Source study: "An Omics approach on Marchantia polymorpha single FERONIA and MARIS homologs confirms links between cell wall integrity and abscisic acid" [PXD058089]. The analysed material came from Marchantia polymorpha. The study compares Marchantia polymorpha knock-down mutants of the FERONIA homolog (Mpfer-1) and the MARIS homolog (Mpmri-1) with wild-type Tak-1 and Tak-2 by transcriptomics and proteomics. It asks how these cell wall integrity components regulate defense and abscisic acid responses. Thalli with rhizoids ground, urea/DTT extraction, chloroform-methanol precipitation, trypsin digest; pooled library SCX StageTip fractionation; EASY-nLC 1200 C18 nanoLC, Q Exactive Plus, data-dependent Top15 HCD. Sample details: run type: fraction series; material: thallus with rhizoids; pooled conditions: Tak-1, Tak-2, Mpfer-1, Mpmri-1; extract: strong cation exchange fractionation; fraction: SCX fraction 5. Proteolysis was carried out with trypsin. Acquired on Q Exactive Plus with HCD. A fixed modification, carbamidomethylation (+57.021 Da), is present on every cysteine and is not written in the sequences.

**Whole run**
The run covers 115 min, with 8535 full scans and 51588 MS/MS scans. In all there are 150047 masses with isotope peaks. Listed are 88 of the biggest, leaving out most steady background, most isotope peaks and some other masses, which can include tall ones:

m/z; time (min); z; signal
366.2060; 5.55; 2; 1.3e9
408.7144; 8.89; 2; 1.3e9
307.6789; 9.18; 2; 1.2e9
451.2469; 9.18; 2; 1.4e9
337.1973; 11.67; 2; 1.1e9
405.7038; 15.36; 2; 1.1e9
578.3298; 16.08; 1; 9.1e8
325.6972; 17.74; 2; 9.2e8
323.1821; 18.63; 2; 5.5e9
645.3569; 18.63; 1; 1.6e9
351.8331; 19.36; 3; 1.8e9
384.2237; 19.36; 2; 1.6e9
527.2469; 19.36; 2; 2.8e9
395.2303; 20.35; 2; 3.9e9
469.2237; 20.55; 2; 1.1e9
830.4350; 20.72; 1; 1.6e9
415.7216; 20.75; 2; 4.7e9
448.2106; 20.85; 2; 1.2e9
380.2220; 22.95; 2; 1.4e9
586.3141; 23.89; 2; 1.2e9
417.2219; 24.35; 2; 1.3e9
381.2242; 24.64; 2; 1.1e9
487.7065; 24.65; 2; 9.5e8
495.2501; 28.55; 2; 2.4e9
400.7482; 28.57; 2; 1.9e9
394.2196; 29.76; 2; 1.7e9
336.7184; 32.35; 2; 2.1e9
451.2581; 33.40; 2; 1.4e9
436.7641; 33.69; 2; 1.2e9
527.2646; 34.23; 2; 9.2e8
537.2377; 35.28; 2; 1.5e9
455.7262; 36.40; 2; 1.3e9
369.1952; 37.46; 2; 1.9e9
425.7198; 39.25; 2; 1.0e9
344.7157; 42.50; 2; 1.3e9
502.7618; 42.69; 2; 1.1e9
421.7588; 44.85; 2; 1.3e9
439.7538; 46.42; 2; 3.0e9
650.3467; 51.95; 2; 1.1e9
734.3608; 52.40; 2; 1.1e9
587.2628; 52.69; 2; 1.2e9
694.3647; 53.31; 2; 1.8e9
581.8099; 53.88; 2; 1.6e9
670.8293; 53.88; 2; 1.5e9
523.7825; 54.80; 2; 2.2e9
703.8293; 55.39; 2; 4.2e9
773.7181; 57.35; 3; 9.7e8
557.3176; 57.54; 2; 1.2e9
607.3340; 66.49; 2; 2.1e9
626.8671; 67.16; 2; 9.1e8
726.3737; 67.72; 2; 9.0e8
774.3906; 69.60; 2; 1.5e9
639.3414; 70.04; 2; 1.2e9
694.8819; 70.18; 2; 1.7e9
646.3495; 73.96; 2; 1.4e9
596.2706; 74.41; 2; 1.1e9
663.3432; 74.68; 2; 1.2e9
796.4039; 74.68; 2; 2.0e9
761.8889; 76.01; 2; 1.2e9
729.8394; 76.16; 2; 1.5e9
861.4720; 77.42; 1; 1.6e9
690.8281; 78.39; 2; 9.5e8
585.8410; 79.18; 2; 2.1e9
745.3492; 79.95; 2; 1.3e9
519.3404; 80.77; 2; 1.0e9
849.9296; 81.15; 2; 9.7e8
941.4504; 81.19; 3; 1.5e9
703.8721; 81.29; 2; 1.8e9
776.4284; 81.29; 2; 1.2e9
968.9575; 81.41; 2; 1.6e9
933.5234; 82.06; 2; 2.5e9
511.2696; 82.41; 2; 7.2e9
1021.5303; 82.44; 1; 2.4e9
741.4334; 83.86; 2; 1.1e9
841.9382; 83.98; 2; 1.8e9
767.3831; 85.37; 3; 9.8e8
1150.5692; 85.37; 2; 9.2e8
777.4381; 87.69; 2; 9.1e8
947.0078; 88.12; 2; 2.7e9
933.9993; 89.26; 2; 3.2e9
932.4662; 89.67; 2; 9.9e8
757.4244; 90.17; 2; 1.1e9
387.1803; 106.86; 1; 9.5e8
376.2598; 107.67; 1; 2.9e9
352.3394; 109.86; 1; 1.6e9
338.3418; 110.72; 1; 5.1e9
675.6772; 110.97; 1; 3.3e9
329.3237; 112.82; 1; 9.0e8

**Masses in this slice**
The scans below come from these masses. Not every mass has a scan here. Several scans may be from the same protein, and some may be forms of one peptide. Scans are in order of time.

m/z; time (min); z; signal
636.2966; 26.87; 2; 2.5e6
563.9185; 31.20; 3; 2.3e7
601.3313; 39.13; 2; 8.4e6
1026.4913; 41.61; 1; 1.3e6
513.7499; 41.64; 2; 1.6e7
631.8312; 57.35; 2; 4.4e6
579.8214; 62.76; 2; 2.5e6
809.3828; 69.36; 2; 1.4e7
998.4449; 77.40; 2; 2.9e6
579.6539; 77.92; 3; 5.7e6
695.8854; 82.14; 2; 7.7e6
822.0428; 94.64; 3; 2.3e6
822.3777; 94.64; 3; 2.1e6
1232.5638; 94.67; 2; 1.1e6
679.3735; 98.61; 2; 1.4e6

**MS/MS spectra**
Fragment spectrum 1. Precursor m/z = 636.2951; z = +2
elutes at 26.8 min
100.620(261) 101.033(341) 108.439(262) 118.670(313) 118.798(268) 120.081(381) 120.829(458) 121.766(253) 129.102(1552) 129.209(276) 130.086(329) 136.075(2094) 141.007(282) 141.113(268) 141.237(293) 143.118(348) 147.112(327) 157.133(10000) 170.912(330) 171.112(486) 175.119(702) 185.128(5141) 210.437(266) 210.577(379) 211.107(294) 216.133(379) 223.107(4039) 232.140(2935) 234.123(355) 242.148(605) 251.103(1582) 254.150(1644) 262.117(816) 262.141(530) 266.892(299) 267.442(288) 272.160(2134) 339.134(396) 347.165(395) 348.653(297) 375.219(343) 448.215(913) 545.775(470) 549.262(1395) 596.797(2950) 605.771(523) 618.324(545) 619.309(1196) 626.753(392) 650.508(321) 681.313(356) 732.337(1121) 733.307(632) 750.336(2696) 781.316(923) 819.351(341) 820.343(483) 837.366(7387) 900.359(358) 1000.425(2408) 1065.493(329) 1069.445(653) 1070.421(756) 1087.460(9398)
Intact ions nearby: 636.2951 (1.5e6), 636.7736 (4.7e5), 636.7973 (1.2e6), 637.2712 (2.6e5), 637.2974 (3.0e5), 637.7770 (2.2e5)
Peak identities:
175.119  y1 +R
232.140  y2 +G
347.165  y3 +D
448.215  y4 +T
549.262  y5 +T
750.336  y7 +NS
837.366  y8 +S
1000.425  y9 +Y
1087.460  y10 +S
185.128  b2 +AI
272.160  b3 +S
733.307  y7-NH3
819.351  y8-H2O
820.343  y8-NH3
1069.445  y10-H2O
254.150  b3-H2O
157.133  a2
223.107  internal SY-CO
251.103  internal SY
136.075  imm(Y)
Interpretation: AISYSNSTTDGR
Reliability: confident, 99%
Protein: Chromo domain-containing protein (AXG93_412s1040, A0A176VQH2)

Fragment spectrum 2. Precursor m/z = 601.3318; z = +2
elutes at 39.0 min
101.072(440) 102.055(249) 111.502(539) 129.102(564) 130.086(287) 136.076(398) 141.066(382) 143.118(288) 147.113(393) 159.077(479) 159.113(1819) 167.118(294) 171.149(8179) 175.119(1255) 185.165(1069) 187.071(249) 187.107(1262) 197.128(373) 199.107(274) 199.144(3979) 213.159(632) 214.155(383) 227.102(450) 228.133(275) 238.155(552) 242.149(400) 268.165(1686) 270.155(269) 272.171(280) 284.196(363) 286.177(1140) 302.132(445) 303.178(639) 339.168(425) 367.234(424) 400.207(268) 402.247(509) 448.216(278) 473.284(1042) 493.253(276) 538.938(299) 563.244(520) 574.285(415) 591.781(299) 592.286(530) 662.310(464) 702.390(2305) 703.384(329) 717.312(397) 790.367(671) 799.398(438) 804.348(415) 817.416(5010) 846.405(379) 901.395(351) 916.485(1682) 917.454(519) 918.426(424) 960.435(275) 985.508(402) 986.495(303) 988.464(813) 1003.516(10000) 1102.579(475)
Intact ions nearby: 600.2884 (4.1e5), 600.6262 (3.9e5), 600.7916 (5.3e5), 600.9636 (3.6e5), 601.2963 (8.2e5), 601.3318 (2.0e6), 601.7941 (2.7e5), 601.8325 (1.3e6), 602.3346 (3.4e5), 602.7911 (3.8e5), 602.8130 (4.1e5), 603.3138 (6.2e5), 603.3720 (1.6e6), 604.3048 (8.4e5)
Peak identities:
175.119  y1 +R
303.178  y2 +Q
402.247  y3 +V
473.284  y4 +A
702.390  y6 +TQ
817.416  y7 +D
916.485  y8 +V
1003.516  y9 +S
1102.579  y10 +V
199.144  b2 +VV
286.177  b3 +S
799.398  y7-H2O
400.207  y7-H2O^2+
985.508  y9-H2O
986.495  y9-NH3
493.253  y9-H2O^2+
268.165  b3-H2O
367.234  b4-H2O
171.149  a2
159.113  internal VS-CO
187.107  internal VS
228.133  internal VQ
302.132  internal SVD
101.072  imm(Q)
Interpretation: VVSVDTQAVQR
Reliability: confident, 99%
Protein: AP-1 complex subunit gamma (MARPO_0130s0022, A0A2R6W898)

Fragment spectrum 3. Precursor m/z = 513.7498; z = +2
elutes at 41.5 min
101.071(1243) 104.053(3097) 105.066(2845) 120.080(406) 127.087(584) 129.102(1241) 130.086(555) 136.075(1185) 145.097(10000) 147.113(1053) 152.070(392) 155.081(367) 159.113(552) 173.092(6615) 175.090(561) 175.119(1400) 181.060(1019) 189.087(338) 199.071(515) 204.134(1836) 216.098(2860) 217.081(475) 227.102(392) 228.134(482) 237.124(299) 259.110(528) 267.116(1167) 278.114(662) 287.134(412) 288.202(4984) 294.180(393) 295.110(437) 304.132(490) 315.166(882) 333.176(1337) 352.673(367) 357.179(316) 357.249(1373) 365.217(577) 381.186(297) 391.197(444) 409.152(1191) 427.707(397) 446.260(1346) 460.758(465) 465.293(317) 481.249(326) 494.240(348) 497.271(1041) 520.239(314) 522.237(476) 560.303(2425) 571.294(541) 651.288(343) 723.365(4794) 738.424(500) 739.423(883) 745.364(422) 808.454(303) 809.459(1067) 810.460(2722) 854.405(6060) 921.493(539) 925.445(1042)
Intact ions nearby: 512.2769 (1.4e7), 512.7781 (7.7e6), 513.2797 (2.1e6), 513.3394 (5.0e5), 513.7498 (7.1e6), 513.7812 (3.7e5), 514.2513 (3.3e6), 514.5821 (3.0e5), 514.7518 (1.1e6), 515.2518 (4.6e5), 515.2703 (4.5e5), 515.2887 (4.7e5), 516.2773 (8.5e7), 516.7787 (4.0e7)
Peak identities:
147.113  y1 +K
204.134  y2 +G
333.176  y3 +E
446.260  y4 +L
560.303  y5 +N
723.365  y6 +Y
854.405  y7 +M
427.707  y7^2+
925.445  y8 +A
173.092  b2 +TA
304.132  b3 +M
129.102  y1-H2O
130.086  y1-NH3
315.166  y3-H2O
155.081  b2-H2O
145.097  a2
228.134  internal NL
267.116  internal MY-CO
278.114  internal YN
295.110  internal MY
357.179  internal NLE
391.197  internal YNL
409.152  internal MYN
520.239  internal YNLE
522.237  internal MYNL
104.053  imm(M)
136.075  imm(Y)
Interpretation: TAMYNLEGK
Reliability: confident, 99%
Protein: Protein GPR107 (AXG93_1838s1160, A0A176WI25)

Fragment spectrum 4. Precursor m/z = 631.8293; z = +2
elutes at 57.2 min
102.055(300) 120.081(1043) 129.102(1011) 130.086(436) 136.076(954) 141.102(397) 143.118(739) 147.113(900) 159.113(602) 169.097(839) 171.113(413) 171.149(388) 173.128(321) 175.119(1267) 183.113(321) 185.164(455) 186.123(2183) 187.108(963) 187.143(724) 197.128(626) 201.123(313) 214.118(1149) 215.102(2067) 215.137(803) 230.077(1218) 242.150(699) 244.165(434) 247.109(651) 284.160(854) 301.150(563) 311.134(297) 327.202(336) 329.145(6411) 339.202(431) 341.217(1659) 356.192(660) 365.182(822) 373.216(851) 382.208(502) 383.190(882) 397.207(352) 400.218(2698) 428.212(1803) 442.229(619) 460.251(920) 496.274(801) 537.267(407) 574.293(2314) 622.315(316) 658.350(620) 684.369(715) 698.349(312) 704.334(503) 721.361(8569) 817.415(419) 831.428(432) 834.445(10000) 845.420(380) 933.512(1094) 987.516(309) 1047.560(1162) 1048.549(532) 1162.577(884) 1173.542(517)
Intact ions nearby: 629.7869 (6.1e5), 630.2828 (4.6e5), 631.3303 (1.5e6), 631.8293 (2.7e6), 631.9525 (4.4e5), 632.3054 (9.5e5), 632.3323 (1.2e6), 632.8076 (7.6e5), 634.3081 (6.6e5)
Peak identities:
175.119  y1 +R
373.216  y3 +PT
460.251  y4 +S
574.293  y5 +N
721.361  y6 +F
834.445  y7 +I
933.512  y8 +V
1047.560  y9 +N
1162.577  y10 +D
215.102  b2 +VD
329.145  b3 +N
428.212  b4 +V
356.192  y3-NH3
704.334  y6-NH3
817.415  y7-NH3
311.134  b3-H2O
187.108  a2
301.150  a3
400.218  a4
186.123  internal NV-CO
214.118  internal NV
230.077  internal DN
327.202  internal NVI
442.229  internal DNVI
120.081  imm(F)
Interpretation: VDNVIFNSPTR at M+1
Reliability: confident, 99%
Protein: Uncharacterized protein (AXG93_2145s1940, A0A176VYL4)

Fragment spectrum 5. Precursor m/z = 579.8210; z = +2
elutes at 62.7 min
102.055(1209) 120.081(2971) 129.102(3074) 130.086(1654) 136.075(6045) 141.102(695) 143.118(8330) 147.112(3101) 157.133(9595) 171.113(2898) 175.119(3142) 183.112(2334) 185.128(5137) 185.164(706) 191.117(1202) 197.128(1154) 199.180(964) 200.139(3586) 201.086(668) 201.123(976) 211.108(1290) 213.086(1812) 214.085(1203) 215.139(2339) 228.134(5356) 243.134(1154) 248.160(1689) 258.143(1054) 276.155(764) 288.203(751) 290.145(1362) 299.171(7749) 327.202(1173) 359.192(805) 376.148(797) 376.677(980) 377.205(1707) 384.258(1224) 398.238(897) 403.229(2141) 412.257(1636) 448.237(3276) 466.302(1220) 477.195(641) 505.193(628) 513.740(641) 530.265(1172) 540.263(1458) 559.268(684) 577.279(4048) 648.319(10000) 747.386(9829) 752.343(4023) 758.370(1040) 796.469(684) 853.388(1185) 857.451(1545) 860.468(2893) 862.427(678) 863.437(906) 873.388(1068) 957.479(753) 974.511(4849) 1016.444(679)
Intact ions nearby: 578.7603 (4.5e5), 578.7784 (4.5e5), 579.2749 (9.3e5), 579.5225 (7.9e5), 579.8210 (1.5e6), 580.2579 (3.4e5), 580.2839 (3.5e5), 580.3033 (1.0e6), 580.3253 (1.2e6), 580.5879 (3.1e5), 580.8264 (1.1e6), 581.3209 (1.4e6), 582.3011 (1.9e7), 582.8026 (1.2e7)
Peak identities:
147.112  y1 +K
276.155  y2 +E
377.205  y3 +T
448.237  y4 +A
577.279  y5 +E
648.319  y6 +A
747.386  y7 +V
860.468  y8 +L
974.511  y9 +N
185.128  b2 +AL
299.171  b3 +N
412.257  b4 +L
129.102  y1-H2O
130.086  y1-NH3
258.143  y2-H2O
359.192  y3-H2O
559.268  y5-H2O
957.479  y9-NH3
157.133  a2
384.258  a4
143.118  internal VA-CO
171.113  internal VA
200.139  internal LN-CO
201.086  internal AE
228.134  internal LN
327.202  internal NLV
398.238  internal NLVA
102.055  imm(E)
Interpretation: ALNLVAEATEK
Reliability: confident, 99%
Protein: Protein GPR107 (AXG93_1838s1160, A0A176WI25)

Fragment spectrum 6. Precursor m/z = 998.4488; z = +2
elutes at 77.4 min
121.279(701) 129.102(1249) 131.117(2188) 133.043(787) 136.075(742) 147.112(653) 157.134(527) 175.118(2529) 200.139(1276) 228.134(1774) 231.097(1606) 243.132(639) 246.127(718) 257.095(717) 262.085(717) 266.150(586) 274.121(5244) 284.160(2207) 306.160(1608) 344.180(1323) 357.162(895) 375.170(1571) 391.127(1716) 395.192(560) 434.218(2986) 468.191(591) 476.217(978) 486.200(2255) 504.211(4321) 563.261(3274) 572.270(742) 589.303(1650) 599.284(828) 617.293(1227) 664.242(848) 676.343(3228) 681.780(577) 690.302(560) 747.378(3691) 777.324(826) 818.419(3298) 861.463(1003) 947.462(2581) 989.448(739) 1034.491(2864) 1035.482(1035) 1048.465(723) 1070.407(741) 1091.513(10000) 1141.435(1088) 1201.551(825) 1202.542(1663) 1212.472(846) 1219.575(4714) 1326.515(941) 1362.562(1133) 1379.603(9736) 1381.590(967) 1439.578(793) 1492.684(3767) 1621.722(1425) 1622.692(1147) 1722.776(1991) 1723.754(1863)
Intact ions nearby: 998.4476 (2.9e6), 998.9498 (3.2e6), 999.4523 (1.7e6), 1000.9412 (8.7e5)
Peak identities:
175.118  y1 +R
306.160  y2 +M
434.218  y3 +Q
563.261  y4 +E
676.343  y5 +L
747.378  y6 +A
818.419  y7 +A
947.462  y8 +E
1034.491  y9 +S
1091.513  y10 +G
1219.575  y11 +Q
1379.603  y12 +C
690.302  y12^2+
1492.684  y13 +L
1621.722  y14 +E
1722.776  y15 +T
274.121  b2 +LC
375.170  b3 +T
504.211  b4 +E
617.293  b5 +L
777.324  b6 +C
1201.551  y11-H2O
1202.542  y11-NH3
1362.562  y12-NH3
357.162  b3-H2O
486.200  b4-H2O
599.284  b5-H2O
246.127  a2
476.217  a4
589.303  a5
989.448  parent-H2O^2+
231.097  internal TE
243.132  internal EL
262.085  internal CT
344.180  internal TEL
391.127  internal CTE
133.043  imm(C(cam))
Interpretation: LCTELCQGSEAALEQMR
Reliability: confident, 99%
Protein: AP-1 complex subunit gamma (MARPO_0130s0022, A0A2R6W898)

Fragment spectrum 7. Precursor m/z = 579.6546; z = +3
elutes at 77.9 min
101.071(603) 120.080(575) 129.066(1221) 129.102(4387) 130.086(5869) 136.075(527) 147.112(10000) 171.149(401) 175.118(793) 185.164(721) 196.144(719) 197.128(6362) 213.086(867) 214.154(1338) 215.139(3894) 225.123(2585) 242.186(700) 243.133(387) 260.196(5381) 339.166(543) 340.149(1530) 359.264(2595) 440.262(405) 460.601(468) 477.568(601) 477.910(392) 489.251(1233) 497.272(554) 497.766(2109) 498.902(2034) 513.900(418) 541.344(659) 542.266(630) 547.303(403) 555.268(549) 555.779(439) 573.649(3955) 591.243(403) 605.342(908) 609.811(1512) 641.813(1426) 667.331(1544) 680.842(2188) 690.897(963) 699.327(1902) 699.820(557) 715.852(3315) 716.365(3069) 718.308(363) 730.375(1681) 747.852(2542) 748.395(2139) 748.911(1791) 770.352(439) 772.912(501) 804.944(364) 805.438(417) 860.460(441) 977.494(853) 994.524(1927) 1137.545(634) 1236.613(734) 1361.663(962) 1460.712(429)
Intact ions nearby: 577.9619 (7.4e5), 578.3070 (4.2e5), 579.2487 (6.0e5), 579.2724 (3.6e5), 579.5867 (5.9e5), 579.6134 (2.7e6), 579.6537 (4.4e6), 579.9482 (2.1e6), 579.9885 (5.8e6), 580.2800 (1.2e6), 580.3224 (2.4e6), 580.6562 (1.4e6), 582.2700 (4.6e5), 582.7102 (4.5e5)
Peak identities: nothing assigned
Interpretation: not identified

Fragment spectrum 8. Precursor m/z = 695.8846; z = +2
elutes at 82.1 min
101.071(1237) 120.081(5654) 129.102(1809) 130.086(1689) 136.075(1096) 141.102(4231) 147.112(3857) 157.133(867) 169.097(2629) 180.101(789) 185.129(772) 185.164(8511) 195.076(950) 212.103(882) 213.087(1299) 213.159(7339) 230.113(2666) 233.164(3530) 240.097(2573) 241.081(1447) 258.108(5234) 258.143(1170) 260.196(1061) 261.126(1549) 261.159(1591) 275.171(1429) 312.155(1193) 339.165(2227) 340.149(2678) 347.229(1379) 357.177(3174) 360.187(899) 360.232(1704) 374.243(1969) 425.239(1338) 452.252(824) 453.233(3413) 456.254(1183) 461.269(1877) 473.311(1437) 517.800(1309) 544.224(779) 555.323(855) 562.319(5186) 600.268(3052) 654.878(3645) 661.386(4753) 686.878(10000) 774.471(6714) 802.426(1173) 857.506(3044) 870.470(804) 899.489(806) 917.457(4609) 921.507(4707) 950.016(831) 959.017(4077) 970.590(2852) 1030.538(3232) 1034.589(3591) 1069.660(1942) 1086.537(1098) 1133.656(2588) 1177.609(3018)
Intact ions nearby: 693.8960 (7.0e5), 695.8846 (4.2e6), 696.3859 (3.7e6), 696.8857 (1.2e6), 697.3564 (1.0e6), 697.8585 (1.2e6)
Peak identities:
147.112  y1 +K
260.196  y2 +L
347.229  y3 +S
461.269  y4 +N
562.319  y5 +T
661.386  y6 +V
774.471  y7 +L
921.507  y8 +M(+15.99)
1034.589  y9 +L
517.800  y9^2+
1133.656  y10 +V
258.108  b2 +QE
357.177  b3 +V
129.102  y1-H2O
130.086  y1-NH3
857.506  y8-CH4SO
970.590  y9-CH4SO
1069.660  y10-CH4SO
240.097  b2-H2O
241.081  b2-NH3
339.165  b3-H2O
340.149  b3-NH3
452.252  b4-H2O
453.233  b4-NH3
600.268  b5-NH3
101.071  a1
230.113  a2
686.878  parent-H2O^2+
185.164  internal VL-CO
213.159  internal VL
261.126  internal LM(+15.99)
Interpretation: QEVLM(+15.99)LVTNSLK
Reliability: confident, 99%
Protein: AP-1 complex subunit gamma (MARPO_0130s0022, A0A2R6W898)
Another precursor seems to contribute: APPPLPELALSEDTVVHTAK, 3+, precursor 695.71. Ions: b2 169.097, y4 456.254, y5 555.323, y8 870.470, y10 1086.537

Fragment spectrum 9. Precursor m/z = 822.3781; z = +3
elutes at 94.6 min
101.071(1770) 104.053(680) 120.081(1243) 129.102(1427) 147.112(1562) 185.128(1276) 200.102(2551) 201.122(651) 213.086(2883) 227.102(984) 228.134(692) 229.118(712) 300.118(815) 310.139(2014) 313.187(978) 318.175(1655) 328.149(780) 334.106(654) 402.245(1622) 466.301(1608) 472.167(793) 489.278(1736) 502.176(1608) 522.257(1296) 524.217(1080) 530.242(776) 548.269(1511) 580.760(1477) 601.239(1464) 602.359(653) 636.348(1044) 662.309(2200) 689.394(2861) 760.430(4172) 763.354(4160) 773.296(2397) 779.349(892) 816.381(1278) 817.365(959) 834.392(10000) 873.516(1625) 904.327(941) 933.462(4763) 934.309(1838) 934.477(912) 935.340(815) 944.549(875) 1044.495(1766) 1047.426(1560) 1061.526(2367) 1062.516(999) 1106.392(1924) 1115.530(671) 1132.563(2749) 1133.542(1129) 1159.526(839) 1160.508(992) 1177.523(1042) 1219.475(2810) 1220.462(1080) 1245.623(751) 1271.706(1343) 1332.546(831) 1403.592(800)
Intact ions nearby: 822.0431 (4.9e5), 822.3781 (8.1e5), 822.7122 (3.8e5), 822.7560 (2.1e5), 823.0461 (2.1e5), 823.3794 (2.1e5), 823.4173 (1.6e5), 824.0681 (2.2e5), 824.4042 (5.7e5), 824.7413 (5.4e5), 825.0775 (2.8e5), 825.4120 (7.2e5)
Peak identities:
147.112  y1 +K
318.175  y3 +GN
548.269  y5 +TE
662.309  y6 +N
763.354  y7 +T
834.392  y8 +A
933.462  y9 +V
1061.526  y10 +Q
1132.563  y11 +A
1245.623  y12 +L
472.167  b5
773.296  b8 +SDV
904.327  b9 +M
1106.392  b11 +SD
1219.475  b12 +I
1332.546  b13 +L
1403.592  b14 +A
129.102  y1-H2O
817.365  y8-NH3
1044.495  y10-NH3
522.257  y10-H2O^2+
1115.530  y11-NH3
816.381  parent-NH3^3+
185.128  internal LA
200.102  internal AQ
201.122  internal DI-CO
213.086  internal DP
228.134  internal QV
229.118  internal DI
300.118  internal PDS
313.187  internal LAQ
334.106  internal MSD
502.176  internal PDSSD
101.071  imm(Q)
104.053  imm(M)
Interpretation: GDPDSSDVMSDILAQVATNTEGNK at M+1
Reliability: confident, 99%
Protein: AP-1 complex subunit gamma (MARPO_0130s0022, A0A2R6W898)

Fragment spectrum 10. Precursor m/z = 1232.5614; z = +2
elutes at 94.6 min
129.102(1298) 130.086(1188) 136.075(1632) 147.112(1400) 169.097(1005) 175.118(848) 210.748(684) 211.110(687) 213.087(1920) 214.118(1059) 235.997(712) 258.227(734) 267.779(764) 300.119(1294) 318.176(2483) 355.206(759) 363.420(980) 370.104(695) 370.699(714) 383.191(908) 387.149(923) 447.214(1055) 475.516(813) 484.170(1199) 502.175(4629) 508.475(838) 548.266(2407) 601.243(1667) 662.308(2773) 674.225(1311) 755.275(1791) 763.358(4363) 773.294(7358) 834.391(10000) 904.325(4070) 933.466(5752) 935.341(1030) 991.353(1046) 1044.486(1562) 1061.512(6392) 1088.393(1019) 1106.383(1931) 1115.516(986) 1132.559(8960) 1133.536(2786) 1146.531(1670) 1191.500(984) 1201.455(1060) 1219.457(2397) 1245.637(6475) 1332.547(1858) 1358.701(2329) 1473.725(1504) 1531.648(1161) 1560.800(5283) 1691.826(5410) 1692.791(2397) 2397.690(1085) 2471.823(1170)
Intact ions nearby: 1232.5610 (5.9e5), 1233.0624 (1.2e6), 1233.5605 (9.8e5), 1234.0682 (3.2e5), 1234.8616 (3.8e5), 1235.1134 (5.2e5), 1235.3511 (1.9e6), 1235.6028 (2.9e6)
Peak identities:
147.112  y1 +K
318.176  y3 +GN
447.214  y4 +E
548.266  y5 +T
662.308  y6 +N
763.358  y7 +T
834.391  y8 +A
933.466  y9 +V
1061.512  y10 +Q
1132.559  y11 +A
1245.637  y12 +L
1358.701  y13 +I
1473.725  y14 +D
1560.800  y15 +S
1691.826  y16 +M
1146.531  y22^2+
674.225  b7
773.294  b8 +V
904.325  b9 +M
991.353  b10 +S
1106.383  b11 +D
1219.457  b12 +I
1332.547  b13 +L
1531.648  b15 +AQ
129.102  y1-H2O
130.086  y1-NH3
1044.486  y10-NH3
1115.516  y11-NH3
755.275  b8-H2O
1088.393  b11-H2O
1201.455  b12-H2O
213.087  internal DP
300.119  internal PDS
387.149  internal PDSS
502.175  internal PDSSD
601.243  internal PDSSDV
Interpretation: GDPDSSDVMSDILAQVATNTEGNK
Reliability: confident, 99%
Protein: AP-1 complex subunit gamma (MARPO_0130s0022, A0A2R6W898)

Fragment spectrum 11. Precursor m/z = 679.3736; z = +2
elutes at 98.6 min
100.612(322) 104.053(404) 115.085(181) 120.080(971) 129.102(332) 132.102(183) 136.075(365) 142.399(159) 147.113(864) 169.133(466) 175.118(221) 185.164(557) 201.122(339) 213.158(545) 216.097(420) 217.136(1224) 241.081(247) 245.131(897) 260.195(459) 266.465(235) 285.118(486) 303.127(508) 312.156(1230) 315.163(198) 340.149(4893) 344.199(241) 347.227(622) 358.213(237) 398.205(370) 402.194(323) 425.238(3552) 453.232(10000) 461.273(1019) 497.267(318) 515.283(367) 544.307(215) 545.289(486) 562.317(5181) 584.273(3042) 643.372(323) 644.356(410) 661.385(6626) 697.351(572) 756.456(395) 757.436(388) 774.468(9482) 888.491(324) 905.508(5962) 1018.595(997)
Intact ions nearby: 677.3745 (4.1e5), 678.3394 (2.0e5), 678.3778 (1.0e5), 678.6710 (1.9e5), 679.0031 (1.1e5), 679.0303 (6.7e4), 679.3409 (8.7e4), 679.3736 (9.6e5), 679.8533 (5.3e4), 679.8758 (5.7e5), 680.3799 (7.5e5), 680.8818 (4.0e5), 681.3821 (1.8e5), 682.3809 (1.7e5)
Against scan 8, this peptide measures about 33.02 Da lighter. Recurring here: that scan's y1, y2, y3, y4, y5, y6 and y7.
Peak identities:
147.113  y1 +K
260.195  y2 +L
347.227  y3 +S
461.273  y4 +N
562.317  y5 +T
661.385  y6 +V
774.468  y7 +L
905.508  y8 +M
1018.595  y9 +L
241.081  b2 +(-17.03)-QE
340.149  b3 +V
453.232  b4 +L
584.273  b5 +M
697.351  b6 +L
129.102  y1-H2O
544.307  y5-H2O
545.289  y5-NH3
643.372  y6-H2O
644.356  y6-NH3
756.456  y7-H2O
757.436  y7-NH3
312.156  a3
425.238  a4
185.164  internal VL-CO
201.122  internal VT
213.158  internal VL
216.097  internal TN
217.136  internal LM-CO
245.131  internal LM
285.118  internal TNS-H2O
303.127  internal TNS
315.163  internal VTN
344.199  internal VLM
358.213  internal LML
402.194  internal VTNS
104.053  imm(M)
Interpretation: (-17.03)-QEVLMLVTNSLK
Reliability: confident, 99%
Protein: AP-1 complex subunit gamma (MARPO_0130s0022, A0A2R6W898)

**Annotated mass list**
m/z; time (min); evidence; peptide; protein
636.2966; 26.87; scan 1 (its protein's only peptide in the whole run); AISYSNSTTDGR; Chromo domain-containing protein (A0A176VQH2) (rests on one peptide)
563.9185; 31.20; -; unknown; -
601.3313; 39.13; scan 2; VVSVDTQAVQR; AP-1 complex subunit gamma (A0A2R6W898)
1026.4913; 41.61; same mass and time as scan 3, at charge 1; TAMYNLEGK; Protein GPR107 (A0A176WI25)
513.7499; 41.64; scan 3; TAMYNLEGK; Protein GPR107 (A0A176WI25)
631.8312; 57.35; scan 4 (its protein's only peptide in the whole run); VDNVIFNSPTR at M+1; Uncharacterized protein (A0A176VYL4) (rests on one peptide)
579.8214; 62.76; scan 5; ALNLVAEATEK; Protein GPR107 (A0A176WI25)
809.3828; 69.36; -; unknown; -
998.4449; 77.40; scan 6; LCTELCQGSEAALEQMR; AP-1 complex subunit gamma (A0A2R6W898)
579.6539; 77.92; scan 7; unknown; -
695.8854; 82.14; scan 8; QEVLM(+15.99)LVTNSLK; AP-1 complex subunit gamma (A0A2R6W898)
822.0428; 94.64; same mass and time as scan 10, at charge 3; GDPDSSDVMSDILAQVATNTEGNK; AP-1 complex subunit gamma (A0A2R6W898)
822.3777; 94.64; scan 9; GDPDSSDVMSDILAQVATNTEGNK at M+1; AP-1 complex subunit gamma (A0A2R6W898)
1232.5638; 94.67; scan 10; GDPDSSDVMSDILAQVATNTEGNK; AP-1 complex subunit gamma (A0A2R6W898)
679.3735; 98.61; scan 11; (-17.03)-QEVLMLVTNSLK; AP-1 complex subunit gamma (A0A2R6W898)

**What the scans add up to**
- Scans 2, 6, 8, 9, 10 and 11: 4 peptides of AP-1 complex subunit gamma (MARPO_0130s0022, A0A2R6W898). These scans cover residues 95-106, 195-211, 257-280 and 333-343 of its 911 residues.
- Scans 3 and 5: 2 peptides of Protein GPR107 (AXG93_1838s1160, A0A176WI25). These scans cover residues 276-284 and 342-352 of its 565 residues.